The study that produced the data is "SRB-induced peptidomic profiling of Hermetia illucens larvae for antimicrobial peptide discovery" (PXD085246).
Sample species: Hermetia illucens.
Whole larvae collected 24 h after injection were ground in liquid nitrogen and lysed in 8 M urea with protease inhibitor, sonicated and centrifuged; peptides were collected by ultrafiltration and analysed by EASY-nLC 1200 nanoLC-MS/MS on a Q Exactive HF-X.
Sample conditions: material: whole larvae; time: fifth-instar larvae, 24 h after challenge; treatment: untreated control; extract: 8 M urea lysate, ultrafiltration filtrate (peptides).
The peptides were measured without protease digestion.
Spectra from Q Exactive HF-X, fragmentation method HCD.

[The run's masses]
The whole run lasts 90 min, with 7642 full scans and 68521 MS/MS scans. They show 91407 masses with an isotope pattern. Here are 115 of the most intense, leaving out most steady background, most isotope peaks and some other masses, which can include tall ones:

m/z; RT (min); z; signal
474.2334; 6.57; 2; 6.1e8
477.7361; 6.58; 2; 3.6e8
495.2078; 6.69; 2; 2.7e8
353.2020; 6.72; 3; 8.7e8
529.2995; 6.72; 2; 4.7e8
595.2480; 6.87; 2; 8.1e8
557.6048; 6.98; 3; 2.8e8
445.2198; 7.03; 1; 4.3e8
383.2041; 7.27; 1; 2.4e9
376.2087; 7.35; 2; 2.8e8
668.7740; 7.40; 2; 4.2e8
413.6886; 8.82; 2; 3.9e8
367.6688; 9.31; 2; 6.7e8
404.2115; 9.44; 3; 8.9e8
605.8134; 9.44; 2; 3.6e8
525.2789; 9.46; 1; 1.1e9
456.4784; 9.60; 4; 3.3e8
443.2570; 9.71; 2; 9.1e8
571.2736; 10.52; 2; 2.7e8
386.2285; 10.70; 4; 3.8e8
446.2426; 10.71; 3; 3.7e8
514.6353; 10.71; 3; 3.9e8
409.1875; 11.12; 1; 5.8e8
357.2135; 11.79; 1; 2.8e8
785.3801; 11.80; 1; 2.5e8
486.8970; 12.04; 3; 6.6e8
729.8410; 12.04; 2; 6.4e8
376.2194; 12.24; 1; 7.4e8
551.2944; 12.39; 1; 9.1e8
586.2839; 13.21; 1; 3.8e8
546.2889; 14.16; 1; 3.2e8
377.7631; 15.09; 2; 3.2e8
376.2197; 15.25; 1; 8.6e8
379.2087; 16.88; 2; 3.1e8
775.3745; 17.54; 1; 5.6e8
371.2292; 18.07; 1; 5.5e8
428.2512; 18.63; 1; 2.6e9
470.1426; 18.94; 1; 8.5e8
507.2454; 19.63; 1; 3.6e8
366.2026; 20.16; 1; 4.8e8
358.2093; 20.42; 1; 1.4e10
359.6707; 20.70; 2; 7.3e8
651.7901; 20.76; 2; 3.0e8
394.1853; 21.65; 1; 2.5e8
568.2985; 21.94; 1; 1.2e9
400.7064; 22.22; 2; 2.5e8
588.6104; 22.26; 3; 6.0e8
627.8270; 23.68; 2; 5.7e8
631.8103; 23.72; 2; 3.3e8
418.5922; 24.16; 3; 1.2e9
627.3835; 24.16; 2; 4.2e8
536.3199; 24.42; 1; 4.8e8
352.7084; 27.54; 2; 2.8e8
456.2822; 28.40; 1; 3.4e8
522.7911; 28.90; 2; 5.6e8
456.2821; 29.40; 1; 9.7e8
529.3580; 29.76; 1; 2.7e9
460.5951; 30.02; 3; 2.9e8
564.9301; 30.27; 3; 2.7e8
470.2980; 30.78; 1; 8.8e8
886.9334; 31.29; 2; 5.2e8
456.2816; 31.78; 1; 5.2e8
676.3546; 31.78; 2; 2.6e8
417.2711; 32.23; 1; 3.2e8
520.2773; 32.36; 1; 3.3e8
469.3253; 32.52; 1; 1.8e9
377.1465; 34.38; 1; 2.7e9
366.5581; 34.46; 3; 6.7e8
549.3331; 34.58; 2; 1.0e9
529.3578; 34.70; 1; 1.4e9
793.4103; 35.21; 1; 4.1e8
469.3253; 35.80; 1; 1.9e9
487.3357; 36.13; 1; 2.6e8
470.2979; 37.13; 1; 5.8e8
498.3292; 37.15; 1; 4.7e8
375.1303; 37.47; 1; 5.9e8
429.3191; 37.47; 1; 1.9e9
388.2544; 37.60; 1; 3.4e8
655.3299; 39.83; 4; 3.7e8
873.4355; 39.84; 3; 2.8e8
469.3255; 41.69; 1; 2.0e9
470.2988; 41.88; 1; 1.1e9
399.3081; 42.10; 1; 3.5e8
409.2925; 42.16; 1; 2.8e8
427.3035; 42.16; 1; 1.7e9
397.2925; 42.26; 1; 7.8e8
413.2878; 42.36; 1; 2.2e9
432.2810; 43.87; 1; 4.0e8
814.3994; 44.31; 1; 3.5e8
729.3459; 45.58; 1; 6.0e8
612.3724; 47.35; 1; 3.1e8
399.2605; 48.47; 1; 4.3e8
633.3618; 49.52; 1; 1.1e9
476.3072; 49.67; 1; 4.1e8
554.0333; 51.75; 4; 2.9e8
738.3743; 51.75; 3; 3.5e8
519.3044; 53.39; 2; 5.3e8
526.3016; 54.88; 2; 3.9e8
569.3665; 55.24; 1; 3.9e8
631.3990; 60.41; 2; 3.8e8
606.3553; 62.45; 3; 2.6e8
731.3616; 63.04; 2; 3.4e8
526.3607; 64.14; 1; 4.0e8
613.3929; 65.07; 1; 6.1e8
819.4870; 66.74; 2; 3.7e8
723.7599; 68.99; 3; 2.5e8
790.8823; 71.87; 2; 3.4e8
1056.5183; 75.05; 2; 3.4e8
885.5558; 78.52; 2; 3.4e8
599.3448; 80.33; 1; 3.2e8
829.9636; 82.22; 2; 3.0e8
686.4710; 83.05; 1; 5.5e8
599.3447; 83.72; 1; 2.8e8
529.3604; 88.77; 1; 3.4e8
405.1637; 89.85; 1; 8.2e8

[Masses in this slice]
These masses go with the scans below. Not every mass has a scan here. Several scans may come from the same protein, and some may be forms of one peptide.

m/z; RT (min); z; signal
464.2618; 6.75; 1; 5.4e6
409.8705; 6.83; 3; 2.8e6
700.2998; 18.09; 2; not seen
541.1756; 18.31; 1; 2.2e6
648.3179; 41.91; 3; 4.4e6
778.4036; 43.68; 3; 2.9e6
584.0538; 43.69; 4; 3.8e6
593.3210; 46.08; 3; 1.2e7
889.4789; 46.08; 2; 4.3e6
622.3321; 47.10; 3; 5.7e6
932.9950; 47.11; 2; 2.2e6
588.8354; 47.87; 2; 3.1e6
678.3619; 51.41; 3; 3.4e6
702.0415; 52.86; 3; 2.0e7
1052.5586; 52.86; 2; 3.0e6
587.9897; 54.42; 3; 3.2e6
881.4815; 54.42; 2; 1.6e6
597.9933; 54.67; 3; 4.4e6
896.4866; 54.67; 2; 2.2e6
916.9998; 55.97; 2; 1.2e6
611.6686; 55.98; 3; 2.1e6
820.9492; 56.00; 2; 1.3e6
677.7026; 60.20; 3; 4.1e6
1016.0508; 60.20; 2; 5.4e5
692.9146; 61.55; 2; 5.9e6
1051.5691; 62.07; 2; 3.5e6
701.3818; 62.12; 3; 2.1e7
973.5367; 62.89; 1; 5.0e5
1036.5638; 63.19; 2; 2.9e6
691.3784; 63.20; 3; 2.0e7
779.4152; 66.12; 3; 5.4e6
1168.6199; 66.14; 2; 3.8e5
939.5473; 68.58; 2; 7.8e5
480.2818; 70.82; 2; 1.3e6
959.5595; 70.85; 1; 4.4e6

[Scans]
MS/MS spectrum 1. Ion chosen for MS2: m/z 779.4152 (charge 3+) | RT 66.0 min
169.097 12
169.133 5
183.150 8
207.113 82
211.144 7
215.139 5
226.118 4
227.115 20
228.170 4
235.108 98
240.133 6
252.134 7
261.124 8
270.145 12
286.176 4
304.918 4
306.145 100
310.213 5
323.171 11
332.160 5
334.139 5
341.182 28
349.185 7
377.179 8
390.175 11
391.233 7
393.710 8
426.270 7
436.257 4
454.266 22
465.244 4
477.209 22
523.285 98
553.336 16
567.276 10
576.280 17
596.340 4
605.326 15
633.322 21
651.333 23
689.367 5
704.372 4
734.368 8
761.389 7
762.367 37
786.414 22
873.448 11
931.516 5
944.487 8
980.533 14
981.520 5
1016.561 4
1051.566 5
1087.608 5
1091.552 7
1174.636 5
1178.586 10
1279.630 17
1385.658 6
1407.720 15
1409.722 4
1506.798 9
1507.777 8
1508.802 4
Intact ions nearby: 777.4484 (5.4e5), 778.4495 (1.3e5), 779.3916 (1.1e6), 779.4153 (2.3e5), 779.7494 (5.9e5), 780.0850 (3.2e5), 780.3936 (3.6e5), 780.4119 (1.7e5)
Annotation:
y2: 227.115
y3: 390.175
y4: 477.209
y5: 576.280
y6: 689.367
y7: 786.414
y7++: 393.710
y8: 873.448
y9: 944.487
y10: 1091.552
y11: 1178.586
y12: 1279.630
y13: 1407.720
y13++: 704.372
y14: 1506.798
y19++: 980.533
y21++: 1051.566
b2: 235.108
b3: 306.145
b4: 377.179
a2: 207.113
a4: 349.185
int(AP): 169.097
int(PI-CO): 183.150
int(PI): 211.144
int(VK): 228.170
int(AAP): 240.133
int(PAT-H2O): 252.134
int(PAT): 270.145
int(TAI): 286.176
int(PIV): 310.213
int(APAT): 341.182
int(PATAI): 454.266
int(PATAIV): 553.336
Match: AYAAPATAIVKTSFASPIVSYAH
Confidence: confident
Other candidates: n/a
From: a variant or close relative of Cuticle protein (HERILL_LOCUS7065, A0A7R8YT47)

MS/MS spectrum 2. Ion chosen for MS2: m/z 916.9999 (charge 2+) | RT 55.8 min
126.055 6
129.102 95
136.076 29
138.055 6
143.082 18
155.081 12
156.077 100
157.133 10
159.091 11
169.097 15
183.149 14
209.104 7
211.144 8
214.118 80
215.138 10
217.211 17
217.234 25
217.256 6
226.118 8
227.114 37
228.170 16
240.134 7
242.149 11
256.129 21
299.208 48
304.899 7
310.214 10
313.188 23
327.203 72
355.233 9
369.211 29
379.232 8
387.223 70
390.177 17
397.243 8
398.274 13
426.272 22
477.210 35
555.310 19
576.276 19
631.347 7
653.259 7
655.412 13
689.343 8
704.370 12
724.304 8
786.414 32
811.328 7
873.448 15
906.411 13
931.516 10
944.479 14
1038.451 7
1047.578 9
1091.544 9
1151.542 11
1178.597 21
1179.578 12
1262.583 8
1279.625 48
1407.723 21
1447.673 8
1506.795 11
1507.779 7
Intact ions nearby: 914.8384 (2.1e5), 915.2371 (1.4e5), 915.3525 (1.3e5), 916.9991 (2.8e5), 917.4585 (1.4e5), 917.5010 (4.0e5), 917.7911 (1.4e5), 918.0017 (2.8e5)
Annotation:
y1: 156.077
y2: 227.114
y3: 390.177
y4: 477.210
y5: 576.276
y7: 786.414
y8: 873.448
y9: 944.479
y10: 1091.544
y11: 1178.597
y12: 1279.625
y13: 1407.723
y13++: 704.370
y14: 1506.795
b2: 143.082
b3: 214.118
b4: 327.203
b5: 426.272
b7: 655.412
b11: 1047.578
y2-H2O: 209.104
a4: 299.208
a5: 398.274
int(PI-CO): 183.149
int(PI): 211.144
int(VK): 228.170
int(ASP): 256.129
int(PIV): 310.214
int(AAIV): 355.233
int(ASPI): 369.211
int(SPIV): 397.243
int(PIVSYA): 631.347
Imm-Y: 136.076
Match: AAAIVKTSFASPIVSYAH
Confidence: confident
Other candidates: n/a
From: a variant or close relative of Cuticle protein (HERILL_LOCUS7065, A0A7R8YT47)

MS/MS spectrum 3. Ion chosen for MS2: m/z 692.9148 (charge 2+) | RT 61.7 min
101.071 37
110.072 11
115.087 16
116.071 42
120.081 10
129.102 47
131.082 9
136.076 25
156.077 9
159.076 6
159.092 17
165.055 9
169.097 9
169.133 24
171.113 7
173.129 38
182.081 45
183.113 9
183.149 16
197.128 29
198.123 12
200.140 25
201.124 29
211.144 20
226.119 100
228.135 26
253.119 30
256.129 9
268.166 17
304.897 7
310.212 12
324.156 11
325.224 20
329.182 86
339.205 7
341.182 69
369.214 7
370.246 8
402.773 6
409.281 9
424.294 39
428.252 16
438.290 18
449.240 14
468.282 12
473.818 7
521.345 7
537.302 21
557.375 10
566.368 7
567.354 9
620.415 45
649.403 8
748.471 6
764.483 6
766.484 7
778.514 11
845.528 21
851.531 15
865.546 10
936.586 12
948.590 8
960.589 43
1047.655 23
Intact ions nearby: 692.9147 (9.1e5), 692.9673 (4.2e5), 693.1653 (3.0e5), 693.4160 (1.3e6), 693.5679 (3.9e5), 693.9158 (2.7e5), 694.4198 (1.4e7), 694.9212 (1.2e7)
Annotation:
y1: 182.081
y2: 253.119
y4: 449.240
y13++: 649.403
b2: 159.076
b3: 256.129
b4: 369.214
b5: 468.282
b6: 567.354
b8: 766.484
b9: 865.546
b10: 936.586
b8-H2O: 748.471
a2: 131.082
a3: 228.135
Imm-Y: 136.076
Match: SAPLVVKAVAPVAY
Confidence: confident
Other candidates: n/a
From: a variant or close relative of Cuticle protein (HERILL_LOCUS7065, A0A7R8YT47)

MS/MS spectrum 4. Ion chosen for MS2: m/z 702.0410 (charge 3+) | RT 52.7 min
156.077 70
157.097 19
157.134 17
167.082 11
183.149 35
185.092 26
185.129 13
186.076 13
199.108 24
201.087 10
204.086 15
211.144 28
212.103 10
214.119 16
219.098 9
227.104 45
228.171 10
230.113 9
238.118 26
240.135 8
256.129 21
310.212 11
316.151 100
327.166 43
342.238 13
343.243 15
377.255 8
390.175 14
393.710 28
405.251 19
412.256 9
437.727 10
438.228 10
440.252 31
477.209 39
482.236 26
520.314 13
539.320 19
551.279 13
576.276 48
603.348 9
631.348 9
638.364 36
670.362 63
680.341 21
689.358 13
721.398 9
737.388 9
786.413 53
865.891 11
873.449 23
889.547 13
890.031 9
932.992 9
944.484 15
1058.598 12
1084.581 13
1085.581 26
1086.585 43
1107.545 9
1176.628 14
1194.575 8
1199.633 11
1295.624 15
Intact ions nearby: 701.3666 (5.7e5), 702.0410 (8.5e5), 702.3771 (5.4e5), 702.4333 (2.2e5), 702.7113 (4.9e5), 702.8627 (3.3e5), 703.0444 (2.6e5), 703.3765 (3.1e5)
Annotation:
y1: 156.077
y3: 390.175
y4: 477.209
y5: 576.276
y6: 689.358
y7: 786.413
y7++: 393.710
y8: 873.449
y9: 944.484
y10: 1107.545
y11: 1194.575
y12: 1295.624
y18++: 932.992
b3: 240.135
b4: 327.166
b9++: 405.251
int(SAA-H2O): 212.103
int(SAA): 230.113
int(APS-H2O): 238.118
int(APS): 256.129
int(PIV): 310.212
int(PSAAI): 440.252
int(PSAAIV): 539.320
int(PIVSYA): 631.348
Match: AAPSAAIVKTSYASPIVSYAH
Confidence: confident
Other candidates: n/a
From: a variant or close relative of Cuticle protein (HERILL_LOCUS7065, A0A7R8YT47)

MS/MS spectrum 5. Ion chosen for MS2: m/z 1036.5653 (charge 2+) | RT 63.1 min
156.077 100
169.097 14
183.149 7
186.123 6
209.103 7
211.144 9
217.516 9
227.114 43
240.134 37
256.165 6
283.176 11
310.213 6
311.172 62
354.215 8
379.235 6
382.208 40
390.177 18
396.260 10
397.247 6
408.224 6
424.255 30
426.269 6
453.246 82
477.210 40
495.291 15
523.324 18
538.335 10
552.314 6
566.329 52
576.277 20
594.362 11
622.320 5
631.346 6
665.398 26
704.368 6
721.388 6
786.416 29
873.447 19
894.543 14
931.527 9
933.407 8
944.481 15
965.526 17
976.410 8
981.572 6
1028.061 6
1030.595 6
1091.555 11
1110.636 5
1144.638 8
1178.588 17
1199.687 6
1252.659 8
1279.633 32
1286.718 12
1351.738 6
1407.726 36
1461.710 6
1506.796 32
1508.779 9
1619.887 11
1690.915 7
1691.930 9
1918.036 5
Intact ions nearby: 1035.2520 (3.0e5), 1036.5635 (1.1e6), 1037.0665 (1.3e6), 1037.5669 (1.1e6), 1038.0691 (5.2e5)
Against scan 2, this peptide measures about 239.13 Da heavier. Recurring here: that scan's y8, y9, y10, y11, y12, y13, y13++ and y14. Moved by the same mass: scan 2's b2 to 382.208 (b5 here), b3 to 453.246 (b6 here), b4 to 566.329 (b7 here), b5 to 665.398 (b8 here), b7 to 894.543 (b10 here).
Annotation:
y1: 156.077
y2: 227.114
y3: 390.177
y4: 477.210
y5: 576.277
y7: 786.416
y8: 873.447
y9: 944.481
y10: 1091.555
y11: 1178.588
y12: 1279.633
y13: 1407.726
y13++: 704.368
y14: 1506.796
y15: 1619.887
y16: 1690.915
y19++: 965.526
b3: 240.134
b4: 311.172
b5: 382.208
b6: 453.246
b7: 566.329
b8: 665.398
b10: 894.543
b11: 981.572
b13: 1199.687
b14: 1286.718
y2-H2O: 209.103
b12-H2O: 1110.636
a4: 283.176
a5: 354.215
a7: 538.335
int(AP): 169.097
int(PI-CO): 183.149
int(PI): 211.144
int(AAI): 256.165
int(PIV): 310.213
int(SPIV): 397.247
int(PAAAI): 424.255
int(PAAAIV): 523.324
int(PIVSYA): 631.346
y16 13C: 1691.930
Match: AAPAAAIVKTSFASPIVSYAH
Confidence: confident
Other candidates: n/a
From: a variant or close relative of Cuticle protein (HERILL_LOCUS7065, A0A7R8YT47)

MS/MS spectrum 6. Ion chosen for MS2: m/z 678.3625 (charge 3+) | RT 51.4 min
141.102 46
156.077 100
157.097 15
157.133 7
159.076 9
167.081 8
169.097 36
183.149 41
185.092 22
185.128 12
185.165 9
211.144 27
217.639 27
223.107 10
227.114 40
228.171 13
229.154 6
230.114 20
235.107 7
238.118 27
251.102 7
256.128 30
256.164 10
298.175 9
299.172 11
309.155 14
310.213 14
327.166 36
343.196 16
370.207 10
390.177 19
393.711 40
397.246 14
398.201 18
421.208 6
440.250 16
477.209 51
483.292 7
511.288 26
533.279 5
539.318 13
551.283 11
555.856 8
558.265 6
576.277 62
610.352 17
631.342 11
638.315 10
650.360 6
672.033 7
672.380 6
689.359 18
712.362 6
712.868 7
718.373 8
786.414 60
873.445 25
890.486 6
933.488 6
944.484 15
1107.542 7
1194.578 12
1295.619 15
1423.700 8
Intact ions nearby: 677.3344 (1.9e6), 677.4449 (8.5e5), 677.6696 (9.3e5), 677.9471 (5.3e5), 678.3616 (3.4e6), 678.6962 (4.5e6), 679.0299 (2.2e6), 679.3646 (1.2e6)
Compared with scan 4, this peptide measures about 71.04 Da lighter. Shared peaks include that scan's y6, y7, y7++, y8, y9, y10, y11 and y12. Moved by the same mass: scan 4's b3 to 169.097 (b2 here), b4 to 256.128 (b3 here).
Annotation:
y1: 156.077
y2: 227.114
y3: 390.177
y4: 477.209
y5: 576.277
y6: 689.359
y7: 786.414
y7++: 393.711
y8: 873.445
y9: 944.484
y10: 1107.542
y11: 1194.578
y12: 1295.619
y13++: 712.362
b2: 169.097
b3: 256.128
b4: 327.166
b5: 398.201
b6: 511.288
b7: 610.352
y5-H2O: 558.265
b3-H2O: 238.118
b4-H2O: 309.155
a2: 141.102
a4: 299.172
a5: 370.207
a6: 483.292
int(PS-CO): 157.097
int(AI-CO): 157.133
int(SA): 159.076
int(PS-H2O): 167.081
int(PI-CO): 183.149
int(PS): 185.092
int(AI): 185.128
int(PI): 211.144
int(SY-CO): 223.107
int(VK): 228.171
int(SAA): 230.114
int(YA): 235.107
int(SY): 251.102
int(AAI): 256.164
int(SPI): 298.175
int(PIV): 310.213
int(SAAI): 343.196
int(SPIV): 397.246
int(VSYA): 421.208
int(PSAAI): 440.250
int(PSAAIV): 539.318
int(PIVSYA): 631.342
y13++ 13C: 712.868
Match: APSAAIVKTSYASPIVSYAH
Confidence: confident
Other candidates: n/a
From: a variant or close relative of Cuticle protein (HERILL_LOCUS7065, A0A7R8YT47)

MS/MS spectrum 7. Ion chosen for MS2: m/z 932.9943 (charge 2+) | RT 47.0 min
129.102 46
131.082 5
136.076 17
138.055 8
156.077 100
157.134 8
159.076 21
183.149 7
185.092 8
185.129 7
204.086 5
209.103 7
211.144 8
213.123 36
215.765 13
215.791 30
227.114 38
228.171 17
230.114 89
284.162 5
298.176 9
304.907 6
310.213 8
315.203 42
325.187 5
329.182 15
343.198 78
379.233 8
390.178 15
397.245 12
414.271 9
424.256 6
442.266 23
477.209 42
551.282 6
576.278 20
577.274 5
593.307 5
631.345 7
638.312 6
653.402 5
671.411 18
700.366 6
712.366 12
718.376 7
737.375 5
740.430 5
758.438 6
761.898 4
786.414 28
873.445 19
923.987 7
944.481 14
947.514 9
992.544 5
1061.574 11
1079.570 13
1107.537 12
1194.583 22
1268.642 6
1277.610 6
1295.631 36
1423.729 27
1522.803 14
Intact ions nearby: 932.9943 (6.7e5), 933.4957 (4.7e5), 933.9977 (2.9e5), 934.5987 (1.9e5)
Against scan 6, this peptide measures about 168.09 Da lighter. Shared peaks include scan 6's y5, y7, y8, y9, y10, y11, y12 and y13++. Shifted by that mass: that scan's b4 to 159.076 (b2 here), b5 to 230.114 (b3 here), b6 to 343.198 (b4 here), b7 to 442.266 (b5 here).
Annotation:
y1: 156.077
y2: 227.114
y3: 390.178
y4: 477.209
y5: 576.278
y7: 786.414
y8: 873.445
y9: 944.481
y10: 1107.537
y11: 1194.583
y12: 1295.631
y13: 1423.729
y13++: 712.366
y14: 1522.803
y14++: 761.898
b2: 159.076
b3: 230.114
b4: 343.198
b5: 442.266
b7: 671.411
b8: 758.438
b10: 992.544
b11: 1079.570
y2-H2O: 209.103
y12-H2O: 1277.610
b4-H2O: 325.187
b5-H2O: 424.256
b7-H2O: 653.402
b8-H2O: 740.430
b11-H2O: 1061.574
a2: 131.082
a4: 315.203
a5: 414.271
parent-H2O++: 923.987
int(AI-CO): 157.134
int(PI-CO): 183.149
int(SP): 185.092
int(AI): 185.129
int(PI): 211.144
int(VK): 228.171
int(SPI): 298.176
int(PIV): 310.213
int(SPIV): 397.245
int(PIVSYA): 631.345
Imm-Y: 136.076
Match: SAAIVKTSYASPIVSYAH
Confidence: confident
Other candidates: n/a
From: a variant or close relative of Cuticle protein (HERILL_LOCUS7065, A0A7R8YT47)

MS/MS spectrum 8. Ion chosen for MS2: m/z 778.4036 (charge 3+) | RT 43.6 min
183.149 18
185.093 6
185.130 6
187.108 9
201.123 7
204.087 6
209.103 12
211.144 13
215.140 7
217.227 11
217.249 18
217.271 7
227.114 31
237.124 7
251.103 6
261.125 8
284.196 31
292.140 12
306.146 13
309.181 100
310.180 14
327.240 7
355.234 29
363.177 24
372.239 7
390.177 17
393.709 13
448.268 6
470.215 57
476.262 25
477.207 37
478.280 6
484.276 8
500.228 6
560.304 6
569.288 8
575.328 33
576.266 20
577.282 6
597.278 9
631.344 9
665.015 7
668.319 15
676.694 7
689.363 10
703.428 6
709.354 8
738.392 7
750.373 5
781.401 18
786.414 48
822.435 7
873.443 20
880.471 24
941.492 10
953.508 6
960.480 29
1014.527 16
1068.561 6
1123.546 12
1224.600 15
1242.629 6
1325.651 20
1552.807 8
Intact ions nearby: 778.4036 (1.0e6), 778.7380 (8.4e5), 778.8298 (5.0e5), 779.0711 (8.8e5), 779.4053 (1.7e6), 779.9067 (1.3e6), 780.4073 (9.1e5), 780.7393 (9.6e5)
Annotation:
y2: 227.114
y3: 390.177
y4: 477.207
y6: 689.363
y7: 786.414
y7++: 393.709
y8: 873.443
y9: 960.480
y10: 1123.546
y11: 1224.600
y12: 1325.651
y14: 1552.807
y19++: 1014.527
y19+++: 676.694
b3: 306.146
b6: 597.278
b7: 668.319
b8: 781.401
b9: 880.471
y2-H2O: 209.103
a6: 569.288
int(AIV): 284.196
int(PGH): 292.140
int(PGHA): 363.177
int(PGHAI): 476.262
int(PGHAIV): 575.328
int(PIVSYA): 631.344
Match: AAYPGHAIVKTTYSSPIVSYAH
Confidence: confident
Other candidates: n/a
From: a variant or close relative of Cuticle protein (HERILL_LOCUS7065, A0A7R8YT47)

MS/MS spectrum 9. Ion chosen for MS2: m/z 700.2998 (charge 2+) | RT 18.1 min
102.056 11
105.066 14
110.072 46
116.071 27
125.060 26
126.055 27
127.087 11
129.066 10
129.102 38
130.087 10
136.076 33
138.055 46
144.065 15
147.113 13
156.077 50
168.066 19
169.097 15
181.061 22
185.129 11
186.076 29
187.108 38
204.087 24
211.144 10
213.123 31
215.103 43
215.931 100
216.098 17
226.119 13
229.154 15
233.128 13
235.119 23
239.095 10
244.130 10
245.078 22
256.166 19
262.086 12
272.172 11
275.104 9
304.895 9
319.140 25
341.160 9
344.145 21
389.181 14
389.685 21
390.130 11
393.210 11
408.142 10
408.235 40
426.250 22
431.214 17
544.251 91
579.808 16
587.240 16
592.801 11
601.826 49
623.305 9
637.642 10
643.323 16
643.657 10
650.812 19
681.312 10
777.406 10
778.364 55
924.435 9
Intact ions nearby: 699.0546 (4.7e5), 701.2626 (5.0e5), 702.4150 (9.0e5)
Annotation:
y1: 156.077
y2: 319.140
y4: 544.251
y5: 681.312
y5++: 341.160
y6: 778.364
y6++: 389.685
b2: 215.103
b3: 344.145
a2: 187.108
int(PQY): 389.181
int(DEY-H2O): 390.130
int(DEY): 408.142
Imm-E: 102.056
Imm-H: 110.072
Imm-Y: 136.076
Match: VDEYDPHPQYH
Confidence: confident
Other candidates: n/a
From: a variant or close relative of Cuticle protein (HERILL_LOCUS7065, A0A7R8YT47)

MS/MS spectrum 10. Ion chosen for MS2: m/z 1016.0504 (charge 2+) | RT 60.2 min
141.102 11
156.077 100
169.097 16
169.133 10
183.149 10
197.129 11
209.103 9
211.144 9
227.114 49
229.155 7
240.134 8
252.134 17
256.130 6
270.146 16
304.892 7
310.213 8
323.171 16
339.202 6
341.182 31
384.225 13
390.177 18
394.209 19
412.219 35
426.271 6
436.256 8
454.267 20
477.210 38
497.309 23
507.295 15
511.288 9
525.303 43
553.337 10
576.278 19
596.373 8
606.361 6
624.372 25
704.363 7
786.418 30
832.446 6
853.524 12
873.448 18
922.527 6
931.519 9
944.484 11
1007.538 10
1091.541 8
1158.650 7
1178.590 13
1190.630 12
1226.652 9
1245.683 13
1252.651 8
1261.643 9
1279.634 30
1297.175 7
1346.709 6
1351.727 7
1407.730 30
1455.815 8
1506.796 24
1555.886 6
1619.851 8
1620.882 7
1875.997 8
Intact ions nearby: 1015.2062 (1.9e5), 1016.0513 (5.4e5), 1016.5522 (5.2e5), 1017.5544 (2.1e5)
Against scan 1, this peptide measures about 305.14 Da lighter. Shared peaks include that scan's y7, y8, y9, y11, y12, y13, y13++ and y14.
Annotation:
y1: 156.077
y2: 227.114
y3: 390.177
y4: 477.210
y5: 576.278
y7: 786.418
y8: 873.448
y9: 944.484
y11: 1178.590
y12: 1279.634
y13: 1407.730
y13++: 704.363
y14: 1506.796
b2: 169.097
b3: 240.134
b4: 341.182
b5: 412.219
b6: 525.303
b7: 624.372
b12: 1158.650
b13: 1245.683
b15: 1455.815
y2-H2O: 209.103
b4-H2O: 323.171
b5-H2O: 394.209
b6-H2O: 507.295
b7-H2O: 606.361
b10-H2O: 922.527
a2: 141.102
a5: 384.225
a6: 497.309
a7: 596.373
parent-NH3++: 1007.538
int(PI-CO): 183.149
int(PI): 211.144
int(PAT-H2O): 252.134
int(ASP): 256.130
int(PAT): 270.146
int(PIV): 310.213
int(PATAI): 454.267
int(PATAIV): 553.337
Match: APATAIVKTSFASPIVSYAH
Confidence: confident
Other candidates: n/a
From: a variant or close relative of Cuticle protein (HERILL_LOCUS7065, A0A7R8YT47)

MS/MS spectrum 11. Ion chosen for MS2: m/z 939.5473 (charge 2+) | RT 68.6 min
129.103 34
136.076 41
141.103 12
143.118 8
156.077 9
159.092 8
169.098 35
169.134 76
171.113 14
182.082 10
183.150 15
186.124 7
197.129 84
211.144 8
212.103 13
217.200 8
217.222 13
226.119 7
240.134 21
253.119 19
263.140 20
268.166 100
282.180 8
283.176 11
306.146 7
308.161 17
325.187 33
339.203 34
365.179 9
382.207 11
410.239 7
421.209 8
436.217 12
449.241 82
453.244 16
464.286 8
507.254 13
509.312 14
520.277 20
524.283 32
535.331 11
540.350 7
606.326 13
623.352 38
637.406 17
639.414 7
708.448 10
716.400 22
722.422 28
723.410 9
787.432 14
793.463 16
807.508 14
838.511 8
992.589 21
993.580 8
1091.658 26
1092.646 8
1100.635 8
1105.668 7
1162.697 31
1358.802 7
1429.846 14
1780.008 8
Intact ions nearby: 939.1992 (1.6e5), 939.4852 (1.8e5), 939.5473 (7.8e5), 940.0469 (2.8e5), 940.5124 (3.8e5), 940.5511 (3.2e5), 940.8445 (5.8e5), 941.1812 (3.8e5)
Annotation:
y1: 182.082
y2: 253.119
y4: 449.241
y5: 520.277
y7: 716.400
y8: 787.432
b2: 212.103
b3: 325.187
b4: 382.207
b5: 453.244
b6: 524.283
b7: 623.352
b8: 722.422
b9: 793.463
b11: 992.589
b12: 1091.658
b13: 1162.697
b16: 1429.846
b3-NH3: 308.161
b4-NH3: 365.179
b5-NH3: 436.217
b6-NH3: 507.254
b7-NH3: 606.326
int(AP-CO): 141.103
int(IG-CO): 143.118
int(AP): 169.098
int(PV-CO): 169.134
int(IG): 171.113
int(PI-CO): 183.150
int(PV): 197.129
int(PI): 211.144
int(PIG): 268.166
int(PIGA): 339.203
int(PIGAA): 410.239
int(PVAPV): 464.286
int(PIGAAV): 509.312
Imm-Y: 136.076
Match: NPIGAAVVAKAVAPVAPVAY
Confidence: confident
Other candidates: n/a
From: a variant or close relative of Cuticle protein (HERILL_LOCUS7065, A0A7R8YT47)

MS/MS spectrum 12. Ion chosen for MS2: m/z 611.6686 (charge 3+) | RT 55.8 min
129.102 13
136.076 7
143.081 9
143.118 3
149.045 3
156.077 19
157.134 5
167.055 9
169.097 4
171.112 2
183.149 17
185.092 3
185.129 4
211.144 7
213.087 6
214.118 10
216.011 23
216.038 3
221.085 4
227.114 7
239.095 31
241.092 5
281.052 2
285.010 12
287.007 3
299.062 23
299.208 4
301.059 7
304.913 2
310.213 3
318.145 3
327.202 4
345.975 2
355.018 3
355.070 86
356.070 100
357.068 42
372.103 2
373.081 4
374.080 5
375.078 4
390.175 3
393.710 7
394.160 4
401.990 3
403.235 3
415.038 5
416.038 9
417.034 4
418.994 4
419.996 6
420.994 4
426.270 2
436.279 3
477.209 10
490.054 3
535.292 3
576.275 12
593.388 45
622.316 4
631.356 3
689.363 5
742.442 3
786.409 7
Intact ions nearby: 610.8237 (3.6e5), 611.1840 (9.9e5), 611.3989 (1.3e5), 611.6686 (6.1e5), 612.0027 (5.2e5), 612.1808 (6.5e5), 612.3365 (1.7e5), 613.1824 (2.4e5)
Same neutral mass as scan 2, at another charge and at about the same time. The peaks in common include scan 2's b4, b5, y1, y2, y3, y4, y5 and y7.
Annotation:
y1: 156.077
y2: 227.114
y3: 390.175
y4: 477.209
y5: 576.275
y6: 689.363
y7: 786.409
y7++: 393.710
b2: 143.081
b3: 214.118
b4: 327.202
b5: 426.270
b8: 742.442
a4: 299.208
Imm-Y: 136.076
Match: AAAIVKTSFASPIVSYAH
Confidence: confident
Other candidates: n/a
From: a variant or close relative of Cuticle protein (HERILL_LOCUS7065, A0A7R8YT47)

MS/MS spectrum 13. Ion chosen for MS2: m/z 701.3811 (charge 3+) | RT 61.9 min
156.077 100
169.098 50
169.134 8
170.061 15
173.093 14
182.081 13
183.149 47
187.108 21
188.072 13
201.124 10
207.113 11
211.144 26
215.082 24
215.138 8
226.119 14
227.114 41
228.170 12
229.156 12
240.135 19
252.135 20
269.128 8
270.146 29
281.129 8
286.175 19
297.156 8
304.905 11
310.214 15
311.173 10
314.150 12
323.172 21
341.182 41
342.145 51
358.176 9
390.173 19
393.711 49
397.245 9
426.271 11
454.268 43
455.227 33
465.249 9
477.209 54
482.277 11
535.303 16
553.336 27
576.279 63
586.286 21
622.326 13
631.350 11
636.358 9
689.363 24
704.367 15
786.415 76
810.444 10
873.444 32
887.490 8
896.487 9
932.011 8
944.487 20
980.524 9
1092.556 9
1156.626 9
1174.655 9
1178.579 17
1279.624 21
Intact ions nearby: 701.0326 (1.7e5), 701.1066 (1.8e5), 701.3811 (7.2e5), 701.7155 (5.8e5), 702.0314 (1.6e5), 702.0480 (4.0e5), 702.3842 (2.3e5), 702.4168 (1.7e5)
Against scan 10, the neutral mass is about 71.04 Da heavier. The peaks in common include scan 10's y4, y5, y7, y8, y9, y11, y12 and y13++. Shifted by that mass: scan 10's b2 to 240.135 (b3 here), b3 to 311.173 (b4 here).
Annotation:
y1: 156.077
y2: 227.114
y3: 390.173
y4: 477.209
y5: 576.279
y6: 689.363
y7: 786.415
y7++: 393.711
y8: 873.444
y9: 944.487
y11: 1178.579
y12: 1279.624
y13++: 704.367
y15++: 810.444
y17++: 896.487
y18++: 932.011
y19++: 980.524
b3: 240.135
b4: 311.173
y17-H2O++: 887.490
b6-H2O: 465.249
b10-NH3++: 454.268
int(AP): 169.098
int(AT): 173.093
int(PI-CO): 183.149
int(VS): 187.108
int(PI): 211.144
int(VK): 228.170
int(PAT-H2O): 252.135
int(PAT): 270.146
int(TAI): 286.175
int(PIV): 310.214
int(APAT): 341.182
int(SPIV): 397.245
int(PATAIV): 553.336
int(PIVSYA): 631.350
Match: AAPATAIVKTSFASPIVSYAH
Confidence: confident
Other candidates: n/a
From: a variant or close relative of Cuticle protein (HERILL_LOCUS7065, A0A7R8YT47)

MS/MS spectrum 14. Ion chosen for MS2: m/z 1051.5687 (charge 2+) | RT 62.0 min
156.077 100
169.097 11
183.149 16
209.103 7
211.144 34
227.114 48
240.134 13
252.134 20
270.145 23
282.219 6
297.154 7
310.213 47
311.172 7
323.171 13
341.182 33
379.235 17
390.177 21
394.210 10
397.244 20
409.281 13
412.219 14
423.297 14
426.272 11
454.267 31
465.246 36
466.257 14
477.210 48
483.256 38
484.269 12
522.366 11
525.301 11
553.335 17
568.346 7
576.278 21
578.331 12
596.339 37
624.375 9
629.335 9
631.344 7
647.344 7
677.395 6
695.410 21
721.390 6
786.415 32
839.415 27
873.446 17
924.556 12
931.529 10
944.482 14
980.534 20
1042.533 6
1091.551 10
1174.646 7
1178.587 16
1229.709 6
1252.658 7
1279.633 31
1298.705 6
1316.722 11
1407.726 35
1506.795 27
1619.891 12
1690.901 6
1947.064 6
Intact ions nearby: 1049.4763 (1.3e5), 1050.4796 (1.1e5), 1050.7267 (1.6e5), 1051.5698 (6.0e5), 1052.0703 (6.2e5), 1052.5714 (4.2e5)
The same neutral mass as scan 13, at another charge and at about the same time. Shared peaks include scan 13's y4, y5, y7, y8, y9, y11, y12 and y19++.
Annotation:
y1: 156.077
y2: 227.114
y3: 390.177
y4: 477.210
y5: 576.278
y7: 786.415
y8: 873.446
y9: 944.482
y10: 1091.551
y11: 1178.587
y12: 1279.633
y13: 1407.726
y14: 1506.795
y15: 1619.891
y19++: 980.534
b3: 240.134
b4: 311.172
b5: 412.219
b6: 483.256
b7: 596.339
b8: 695.410
b10: 924.556
b14: 1316.722
b20: 1947.064
y2-H2O: 209.103
b5-H2O: 394.210
b6-H2O: 465.246
b7-H2O: 578.331
b8-H2O: 677.395
b10-NH3++: 454.267
b14-H2O: 1298.705
a7: 568.346
int(AP): 169.097
int(PI-CO): 183.149
int(PI): 211.144
int(PAT-H2O): 252.134
int(PAT): 270.145
int(PIV): 310.213
int(APAT): 341.182
int(SPIV): 397.244
int(PATAIV): 553.335
int(PIVSYA): 631.344
Match: AAPATAIVKTSFASPIVSYAH
Confidence: confident
Other candidates: n/a
From: a variant or close relative of Cuticle protein (HERILL_LOCUS7065, A0A7R8YT47)

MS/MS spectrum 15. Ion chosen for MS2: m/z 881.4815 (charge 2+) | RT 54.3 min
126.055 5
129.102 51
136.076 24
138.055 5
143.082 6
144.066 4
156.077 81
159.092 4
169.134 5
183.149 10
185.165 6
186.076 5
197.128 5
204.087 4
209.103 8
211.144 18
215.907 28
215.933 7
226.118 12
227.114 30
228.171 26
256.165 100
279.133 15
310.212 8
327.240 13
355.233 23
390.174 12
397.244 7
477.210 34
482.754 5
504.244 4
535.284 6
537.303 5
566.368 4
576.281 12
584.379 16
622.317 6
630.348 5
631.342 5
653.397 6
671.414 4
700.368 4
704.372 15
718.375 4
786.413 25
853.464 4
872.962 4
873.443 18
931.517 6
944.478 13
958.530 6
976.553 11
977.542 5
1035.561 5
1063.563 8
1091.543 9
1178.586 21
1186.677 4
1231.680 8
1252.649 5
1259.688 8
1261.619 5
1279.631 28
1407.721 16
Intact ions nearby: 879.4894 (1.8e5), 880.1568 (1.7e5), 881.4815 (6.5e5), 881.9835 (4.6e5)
Compared with scan 12, this peptide measures about 71.04 Da lighter. The peaks in common include that scan's b2, y1, y2, y3, y4, y5 and y7. Shifted by that mass: that scan's b4 to 256.165 (b3 here), b5 to 355.233 (b4 here), b8 to 671.414 (b7 here).
Annotation:
y1: 156.077
y2: 227.114
y3: 390.174
y4: 477.210
y5: 576.281
y7: 786.413
y8: 873.443
y9: 944.478
y10: 1091.543
y11: 1178.586
y12: 1279.631
y13: 1407.721
y13++: 704.372
b2: 143.082
b3: 256.165
b4: 355.233
b6: 584.379
b7: 671.414
b10: 976.553
b11++: 537.303
b12: 1186.677
y2-H2O: 209.103
y12-H2O: 1261.619
b6-H2O: 566.368
b7-H2O: 653.397
b10-H2O: 958.530
a3: 228.171
a4: 327.240
parent-NH3++: 872.962
int(PI-CO): 183.149
int(PI): 211.144
int(PIV): 310.212
int(SPIV): 397.244
int(PIVSYA): 631.342
Imm-Y: 136.076
Match: AAIVKTSFASPIVSYAH
Confidence: confident
Other candidates: n/a
From: a variant or close relative of Cuticle protein (HERILL_LOCUS7065, A0A7R8YT47)

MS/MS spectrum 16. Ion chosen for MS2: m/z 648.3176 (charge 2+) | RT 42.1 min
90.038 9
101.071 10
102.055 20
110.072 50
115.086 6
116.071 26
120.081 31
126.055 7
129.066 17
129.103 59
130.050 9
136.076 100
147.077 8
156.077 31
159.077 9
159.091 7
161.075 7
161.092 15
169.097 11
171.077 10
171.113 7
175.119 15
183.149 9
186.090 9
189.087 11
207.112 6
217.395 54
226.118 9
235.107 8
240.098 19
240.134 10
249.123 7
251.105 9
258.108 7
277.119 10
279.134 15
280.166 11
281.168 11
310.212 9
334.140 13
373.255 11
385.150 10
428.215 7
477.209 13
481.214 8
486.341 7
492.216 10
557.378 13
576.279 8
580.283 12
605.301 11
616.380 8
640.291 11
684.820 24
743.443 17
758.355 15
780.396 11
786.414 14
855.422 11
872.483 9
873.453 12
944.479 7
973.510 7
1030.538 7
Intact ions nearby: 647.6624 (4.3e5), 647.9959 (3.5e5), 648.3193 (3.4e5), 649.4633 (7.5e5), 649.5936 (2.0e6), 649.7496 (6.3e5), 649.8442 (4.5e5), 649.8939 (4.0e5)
Compared with scan 7, this peptide measures about 569.35 Da lighter. Shared peaks include scan 7's y1, y4, y5, y7, y8 and y9. Shifted by that mass: scan 7's b8 to 189.087 (b2 here).
Annotation:
y1: 156.077
y4: 477.209
y5: 576.279
y7: 786.414
y8: 873.453
y9: 944.479
b2: 189.087
b2-H2O: 171.077
b3-H2O: 334.140
a2: 161.092
int(PIV): 310.212
Imm-H: 110.072
Imm-Y: 136.076
Match: TSYASPIVSYAH
Confidence: confident
Other candidates: n/a
From: a variant or close relative of Cuticle protein (HERILL_LOCUS7065, A0A7R8YT47)

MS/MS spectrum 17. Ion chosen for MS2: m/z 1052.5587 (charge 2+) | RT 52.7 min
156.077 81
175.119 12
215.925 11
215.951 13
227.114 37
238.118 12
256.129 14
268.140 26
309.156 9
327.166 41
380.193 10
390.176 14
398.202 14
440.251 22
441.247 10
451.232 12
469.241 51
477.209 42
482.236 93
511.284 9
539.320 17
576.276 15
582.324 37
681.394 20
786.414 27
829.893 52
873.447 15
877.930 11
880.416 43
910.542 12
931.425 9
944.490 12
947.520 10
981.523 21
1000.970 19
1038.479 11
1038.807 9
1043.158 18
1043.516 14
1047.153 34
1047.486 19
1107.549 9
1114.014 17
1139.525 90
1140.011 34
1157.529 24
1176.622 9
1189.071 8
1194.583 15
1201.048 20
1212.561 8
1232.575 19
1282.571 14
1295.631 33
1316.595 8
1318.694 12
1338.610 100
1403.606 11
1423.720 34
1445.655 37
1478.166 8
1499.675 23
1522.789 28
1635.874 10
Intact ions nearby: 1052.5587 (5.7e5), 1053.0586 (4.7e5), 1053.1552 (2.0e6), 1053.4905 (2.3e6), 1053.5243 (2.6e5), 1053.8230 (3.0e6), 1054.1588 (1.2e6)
The same neutral mass as scan 4, in a different charge state and at about the same time. Recurring here: scan 4's y4, y5, y7, y8, y9, y10, y11 and y12.
Annotation:
y1: 156.077
y2: 227.114
y3: 390.176
y4: 477.209
y5: 576.276
y7: 786.414
y8: 873.447
y9: 944.490
y10: 1107.549
y11: 1194.583
y12: 1295.631
y13: 1423.720
y14: 1522.789
y15: 1635.874
y19++: 981.523
b4: 327.166
b5: 398.202
b6: 469.241
b7: 582.324
b8: 681.394
b10: 910.542
b14: 1318.694
b4-H2O: 309.156
b5-H2O: 380.193
b6-H2O: 451.232
a6: 441.247
int(APS-H2O): 238.118
int(APS): 256.129
int(PSAAI): 440.251
int(PSAAIV): 539.320
Match: AAPSAAIVKTSYASPIVSYAH
Confidence: confident
Other candidates: n/a
From: a variant or close relative of Cuticle protein (HERILL_LOCUS7065, A0A7R8YT47)

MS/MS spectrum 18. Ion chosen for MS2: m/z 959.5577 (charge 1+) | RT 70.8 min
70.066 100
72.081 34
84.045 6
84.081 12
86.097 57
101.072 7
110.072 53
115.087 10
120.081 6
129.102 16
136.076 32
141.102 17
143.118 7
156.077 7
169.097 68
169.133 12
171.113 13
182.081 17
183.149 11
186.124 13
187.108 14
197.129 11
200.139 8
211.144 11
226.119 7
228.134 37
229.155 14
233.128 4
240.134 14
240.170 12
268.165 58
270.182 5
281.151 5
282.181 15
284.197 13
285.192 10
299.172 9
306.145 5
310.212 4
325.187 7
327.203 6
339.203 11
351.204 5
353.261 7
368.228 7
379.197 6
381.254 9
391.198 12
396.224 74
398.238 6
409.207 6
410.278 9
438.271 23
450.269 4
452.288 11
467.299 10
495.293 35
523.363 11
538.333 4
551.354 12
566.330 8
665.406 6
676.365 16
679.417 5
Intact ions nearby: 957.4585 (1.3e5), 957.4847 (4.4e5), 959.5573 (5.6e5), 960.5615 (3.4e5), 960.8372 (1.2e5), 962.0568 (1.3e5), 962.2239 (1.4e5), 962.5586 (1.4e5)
Annotation:
y1: 182.081
y2: 281.151
y3: 409.207
y6: 676.365
b2: 171.113
b3: 284.197
b4: 381.254
b5: 452.288
b6: 551.354
b7: 679.417
y3-H2O: 391.198
a2: 143.118
a6: 523.363
int(PAV): 268.165
int(LPA): 282.181
int(AVQ): 299.172
int(VQV): 327.203
int(PAVQ): 396.224
int(AVQV): 398.238
int(PAVQV): 495.293
Imm-P: 70.066
Imm-V: 72.081
Imm-Q-NH3: 84.045
Imm-L/I: 86.097
Imm-Q: 101.072
Imm-Y: 136.076
Match: GLLPAVQVY
Confidence: probable
Other candidates: n/a
From: a variant or close relative of Cuticle protein (HERILL_LOCUS7065, A0A7R8YT47)

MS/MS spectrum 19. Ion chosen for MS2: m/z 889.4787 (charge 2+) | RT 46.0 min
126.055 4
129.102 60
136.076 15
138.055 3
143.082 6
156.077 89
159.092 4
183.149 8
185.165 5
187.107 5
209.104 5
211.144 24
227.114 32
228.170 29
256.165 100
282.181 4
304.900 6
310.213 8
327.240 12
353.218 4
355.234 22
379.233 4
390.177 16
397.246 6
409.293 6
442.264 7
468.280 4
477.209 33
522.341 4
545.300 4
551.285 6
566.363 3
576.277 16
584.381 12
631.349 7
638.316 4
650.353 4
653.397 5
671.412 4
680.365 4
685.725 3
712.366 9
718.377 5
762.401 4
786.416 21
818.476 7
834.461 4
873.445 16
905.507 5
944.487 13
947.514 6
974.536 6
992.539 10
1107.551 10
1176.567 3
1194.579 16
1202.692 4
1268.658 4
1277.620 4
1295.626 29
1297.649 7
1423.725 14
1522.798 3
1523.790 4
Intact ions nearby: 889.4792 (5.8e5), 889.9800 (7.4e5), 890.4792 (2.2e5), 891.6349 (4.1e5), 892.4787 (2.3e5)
Against scan 7, this peptide measures about 87.03 Da lighter. The peaks in common include that scan's y8, y9, y10, y11, y12, y13, y13++ and y14. Moved by the same mass: scan 7's b3 to 143.082 (b2 here), b4 to 256.165 (b3 here), b5 to 355.234 (b4 here), b7 to 584.381 (b6 here), b8 to 671.412 (b7 here).
Annotation:
y1: 156.077
y2: 227.114
y3: 390.177
y4: 477.209
y5: 576.277
y7: 786.416
y8: 873.445
y9: 944.487
y10: 1107.551
y11: 1194.579
y12: 1295.626
y13: 1423.725
y13++: 712.366
y14: 1522.798
b2: 143.082
b3: 256.165
b4: 355.234
b6: 584.381
b7: 671.412
b9: 905.507
b10: 992.539
b11++: 545.300
y2-H2O: 209.104
y11-H2O: 1176.567
y12-H2O: 1277.620
b6-H2O: 566.363
b7-H2O: 653.397
b10-H2O: 974.536
a3: 228.170
a4: 327.240
int(PI-CO): 183.149
int(VS): 187.107
int(PI): 211.144
int(PIV): 310.213
int(SPIV): 397.246
int(PIVSYA): 631.349
Imm-Y: 136.076
y14 13C: 1523.790
Match: AAIVKTSYASPIVSYAH
Confidence: confident
Other candidates: n/a
From: a variant or close relative of Cuticle protein (HERILL_LOCUS7065, A0A7R8YT47)

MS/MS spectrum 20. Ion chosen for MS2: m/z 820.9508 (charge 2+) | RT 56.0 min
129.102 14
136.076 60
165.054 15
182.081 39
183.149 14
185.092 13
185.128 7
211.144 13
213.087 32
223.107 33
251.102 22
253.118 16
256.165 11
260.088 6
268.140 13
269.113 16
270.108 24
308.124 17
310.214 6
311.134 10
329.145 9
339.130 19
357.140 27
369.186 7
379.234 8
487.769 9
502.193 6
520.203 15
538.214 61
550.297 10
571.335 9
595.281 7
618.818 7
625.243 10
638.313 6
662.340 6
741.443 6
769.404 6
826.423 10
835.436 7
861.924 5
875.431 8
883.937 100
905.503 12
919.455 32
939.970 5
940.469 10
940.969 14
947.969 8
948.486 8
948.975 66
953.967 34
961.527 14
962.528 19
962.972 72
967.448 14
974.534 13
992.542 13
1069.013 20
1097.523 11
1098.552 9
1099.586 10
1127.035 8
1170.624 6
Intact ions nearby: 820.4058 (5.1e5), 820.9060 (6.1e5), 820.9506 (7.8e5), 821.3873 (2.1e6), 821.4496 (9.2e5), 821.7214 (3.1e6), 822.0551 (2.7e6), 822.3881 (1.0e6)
Against scan 19, this peptide measures about 137.06 Da lighter. Shared peaks include that scan's b3, b9 and b10. Shifted by that mass: that scan's y3 to 253.118 (y2 here).
Annotation:
y2: 253.118
b3: 256.165
b9: 905.503
b10: 992.542
b10-H2O: 974.534
b10-H2O++: 487.769
Imm-Y: 136.076
Match: AAIVKTSYASPIVSYA
Confidence: possible
Other candidates: n/a
From: a variant or close relative of Cuticle protein (HERILL_LOCUS7065, A0A7R8YT47), if the peptide is right

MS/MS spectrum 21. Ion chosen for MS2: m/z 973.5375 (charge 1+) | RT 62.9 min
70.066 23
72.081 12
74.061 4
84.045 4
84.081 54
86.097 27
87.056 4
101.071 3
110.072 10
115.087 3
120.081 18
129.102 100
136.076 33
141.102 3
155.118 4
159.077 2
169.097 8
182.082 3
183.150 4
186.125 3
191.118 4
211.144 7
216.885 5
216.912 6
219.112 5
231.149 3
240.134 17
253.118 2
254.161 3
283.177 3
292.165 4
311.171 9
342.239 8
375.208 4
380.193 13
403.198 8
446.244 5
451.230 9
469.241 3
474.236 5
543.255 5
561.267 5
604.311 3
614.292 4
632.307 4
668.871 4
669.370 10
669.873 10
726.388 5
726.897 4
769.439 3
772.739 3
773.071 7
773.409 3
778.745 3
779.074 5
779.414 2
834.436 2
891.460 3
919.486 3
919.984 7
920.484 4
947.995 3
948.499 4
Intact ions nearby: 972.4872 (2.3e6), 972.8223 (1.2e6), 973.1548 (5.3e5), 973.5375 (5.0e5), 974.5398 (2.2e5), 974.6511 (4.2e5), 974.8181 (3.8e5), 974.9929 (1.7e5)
Annotation:
y3: 342.239
b2: 169.097
b3: 240.134
b4: 311.171
b5: 474.236
b6: 561.267
b7: 632.307
b6-H2O: 543.255
b7-H2O: 614.292
a2: 141.102
a4: 283.177
a7: 604.311
int(PAAY): 403.198
Imm-P: 70.066
Imm-L/I: 86.097
Imm-Y: 136.076
Match: APAAYSAPLL
Confidence: likely
Other candidates: APAAYSAPLI (unlikely)
From: a variant or close relative of Cuticle protein (HERILL_LOCUS7065, A0A7R8YT47)

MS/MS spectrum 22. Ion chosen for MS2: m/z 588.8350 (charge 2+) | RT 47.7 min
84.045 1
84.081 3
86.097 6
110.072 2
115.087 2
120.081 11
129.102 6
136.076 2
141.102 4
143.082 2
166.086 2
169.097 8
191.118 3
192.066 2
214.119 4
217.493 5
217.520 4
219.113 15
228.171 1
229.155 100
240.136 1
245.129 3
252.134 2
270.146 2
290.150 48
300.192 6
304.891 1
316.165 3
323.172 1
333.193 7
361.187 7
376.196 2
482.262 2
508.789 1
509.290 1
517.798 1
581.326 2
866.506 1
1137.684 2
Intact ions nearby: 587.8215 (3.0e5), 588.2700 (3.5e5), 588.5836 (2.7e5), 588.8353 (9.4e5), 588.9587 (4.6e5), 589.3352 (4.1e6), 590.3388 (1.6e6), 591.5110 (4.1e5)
Against scan 14, the neutral mass is about 925.47 Da lighter. The peaks in common include that scan's b3. Shifted by that mass, divided by the ion's charge: scan 14's y10 to 166.086 (y1 here), y13 to 482.262 (y4 here), y14 to 581.326 (y5 here), y19++ to 517.798 (y10++ here).
Annotation:
y1: 166.086
y4: 482.262
y5: 581.326
y8: 866.506
y10++: 517.798
b2: 143.082
b3: 240.136
y10-H2O++: 508.789
y10-NH3++: 509.290
a2: 115.087
Imm-K-NH3: 84.081
Imm-L/I: 86.097
Imm-F: 120.081
Match: AAPATAIVKTSF
Confidence: probable
Other candidates: n/a
From: a variant or close relative of Cuticle protein (HERILL_LOCUS7065, A0A7R8YT47)

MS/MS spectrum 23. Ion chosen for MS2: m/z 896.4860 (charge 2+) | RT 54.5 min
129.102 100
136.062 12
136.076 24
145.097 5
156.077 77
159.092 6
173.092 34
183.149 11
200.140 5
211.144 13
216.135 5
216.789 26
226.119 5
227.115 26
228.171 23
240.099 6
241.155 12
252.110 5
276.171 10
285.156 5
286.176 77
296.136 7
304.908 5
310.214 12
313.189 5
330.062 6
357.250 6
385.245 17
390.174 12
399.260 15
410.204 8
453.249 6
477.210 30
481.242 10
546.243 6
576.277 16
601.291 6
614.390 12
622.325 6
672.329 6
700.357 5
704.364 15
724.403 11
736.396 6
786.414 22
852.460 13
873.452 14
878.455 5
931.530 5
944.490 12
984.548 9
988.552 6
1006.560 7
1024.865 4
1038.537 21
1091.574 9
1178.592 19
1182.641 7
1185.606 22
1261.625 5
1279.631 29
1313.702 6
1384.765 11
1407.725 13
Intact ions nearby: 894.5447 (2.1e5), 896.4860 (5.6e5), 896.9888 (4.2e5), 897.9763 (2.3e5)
Against scan 10, this peptide measures about 239.13 Da lighter. Recurring here: scan 10's y5, y7, y8, y9, y11, y12, y13 and y13++. Shifted by that mass: scan 10's b5 to 173.092 (b2 here), b6 to 286.176 (b3 here), b7 to 385.245 (b4 here), b13 to 1006.560 (b10 here).
Annotation:
y1: 156.077
y2: 227.115
y3: 390.174
y4: 477.210
y5: 576.277
y7: 786.414
y8: 873.452
y9: 944.490
y11: 1178.592
y12: 1279.631
y13: 1407.725
y13++: 704.364
b2: 173.092
b3: 286.176
b4: 385.245
b6: 614.390
b10: 1006.560
y12-H2O: 1261.625
b10-H2O: 988.552
b14-H2O: 1384.765
a2: 145.097
a4: 357.250
int(PI-CO): 183.149
int(PI): 211.144
int(VK): 228.171
int(PIV): 310.214
Imm-Y: 136.076
Match: TAIVKTSFASPIVSYAH
Confidence: confident
Other candidates: n/a
From: a variant or close relative of Cuticle protein (HERILL_LOCUS7065, A0A7R8YT47)

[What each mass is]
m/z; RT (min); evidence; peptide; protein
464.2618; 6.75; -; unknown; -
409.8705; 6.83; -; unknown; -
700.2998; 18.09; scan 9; VDEYDPHPQYH; a variant or close relative of Cuticle protein (A0A7R8YT47)
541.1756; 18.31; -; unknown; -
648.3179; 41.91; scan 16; TSYASPIVSYAH; a variant or close relative of Cuticle protein (A0A7R8YT47)
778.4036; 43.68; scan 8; AAYPGHAIVKTTYSSPIVSYAH; a variant or close relative of Cuticle protein (A0A7R8YT47)
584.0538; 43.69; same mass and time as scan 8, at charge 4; AAYPGHAIVKTTYSSPIVSYAH; a variant or close relative of Cuticle protein (A0A7R8YT47)
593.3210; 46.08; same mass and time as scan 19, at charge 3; AAIVKTSYASPIVSYAH; a variant or close relative of Cuticle protein (A0A7R8YT47)
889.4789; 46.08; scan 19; AAIVKTSYASPIVSYAH; a variant or close relative of Cuticle protein (A0A7R8YT47)
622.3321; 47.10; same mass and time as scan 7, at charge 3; SAAIVKTSYASPIVSYAH; a variant or close relative of Cuticle protein (A0A7R8YT47)
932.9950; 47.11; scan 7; SAAIVKTSYASPIVSYAH; a variant or close relative of Cuticle protein (A0A7R8YT47)
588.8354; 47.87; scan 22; AAPATAIVKTSF; a variant or close relative of Cuticle protein (A0A7R8YT47)
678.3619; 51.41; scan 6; APSAAIVKTSYASPIVSYAH; a variant or close relative of Cuticle protein (A0A7R8YT47)
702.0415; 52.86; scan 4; AAPSAAIVKTSYASPIVSYAH; a variant or close relative of Cuticle protein (A0A7R8YT47)
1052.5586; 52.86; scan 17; AAPSAAIVKTSYASPIVSYAH; a variant or close relative of Cuticle protein (A0A7R8YT47)
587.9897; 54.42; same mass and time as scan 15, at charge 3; AAIVKTSFASPIVSYAH; a variant or close relative of Cuticle protein (A0A7R8YT47)
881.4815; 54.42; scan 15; AAIVKTSFASPIVSYAH; a variant or close relative of Cuticle protein (A0A7R8YT47)
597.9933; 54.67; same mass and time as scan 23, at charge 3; TAIVKTSFASPIVSYAH; a variant or close relative of Cuticle protein (A0A7R8YT47)
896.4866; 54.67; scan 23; TAIVKTSFASPIVSYAH; a variant or close relative of Cuticle protein (A0A7R8YT47)
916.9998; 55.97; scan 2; AAAIVKTSFASPIVSYAH; a variant or close relative of Cuticle protein (A0A7R8YT47)
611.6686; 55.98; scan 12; AAAIVKTSFASPIVSYAH; a variant or close relative of Cuticle protein (A0A7R8YT47)
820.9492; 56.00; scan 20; AAIVKTSYASPIVSYA (uncertain); a variant or close relative of Cuticle protein (A0A7R8YT47), if the peptide is right
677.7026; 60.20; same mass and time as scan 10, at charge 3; APATAIVKTSFASPIVSYAH; a variant or close relative of Cuticle protein (A0A7R8YT47)
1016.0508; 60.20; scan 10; APATAIVKTSFASPIVSYAH; a variant or close relative of Cuticle protein (A0A7R8YT47)
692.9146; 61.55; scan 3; SAPLVVKAVAPVAY; a variant or close relative of Cuticle protein (A0A7R8YT47)
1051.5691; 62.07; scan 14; AAPATAIVKTSFASPIVSYAH; a variant or close relative of Cuticle protein (A0A7R8YT47)
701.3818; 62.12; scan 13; AAPATAIVKTSFASPIVSYAH; a variant or close relative of Cuticle protein (A0A7R8YT47)
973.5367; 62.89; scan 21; APAAYSAPLL (I or L uncertain); a variant or close relative of Cuticle protein (A0A7R8YT47)
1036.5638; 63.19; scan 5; AAPAAAIVKTSFASPIVSYAH; a variant or close relative of Cuticle protein (A0A7R8YT47)
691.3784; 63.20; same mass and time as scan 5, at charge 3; AAPAAAIVKTSFASPIVSYAH; a variant or close relative of Cuticle protein (A0A7R8YT47)
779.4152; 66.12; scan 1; AYAAPATAIVKTSFASPIVSYAH; a variant or close relative of Cuticle protein (A0A7R8YT47)
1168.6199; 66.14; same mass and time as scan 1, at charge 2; AYAAPATAIVKTSFASPIVSYAH; a variant or close relative of Cuticle protein (A0A7R8YT47)
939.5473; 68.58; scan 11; NPIGAAVVAKAVAPVAPVAY; a variant or close relative of Cuticle protein (A0A7R8YT47)
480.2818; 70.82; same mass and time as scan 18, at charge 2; GLLPAVQVY; a variant or close relative of Cuticle protein (A0A7R8YT47)
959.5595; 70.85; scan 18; GLLPAVQVY; a variant or close relative of Cuticle protein (A0A7R8YT47)

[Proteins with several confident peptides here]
- Scans 1, 2, 3, 4, 5, 6, 7, 8, 9, 10, 11, 12, 13, 14, 15, 16, 17, 18, 19, 21, 22 and 23: 19 peptides of Cuticle protein (HERILL_LOCUS7065, A0A7R8YT47) or of its close relatives. Scan 20 may belong here too.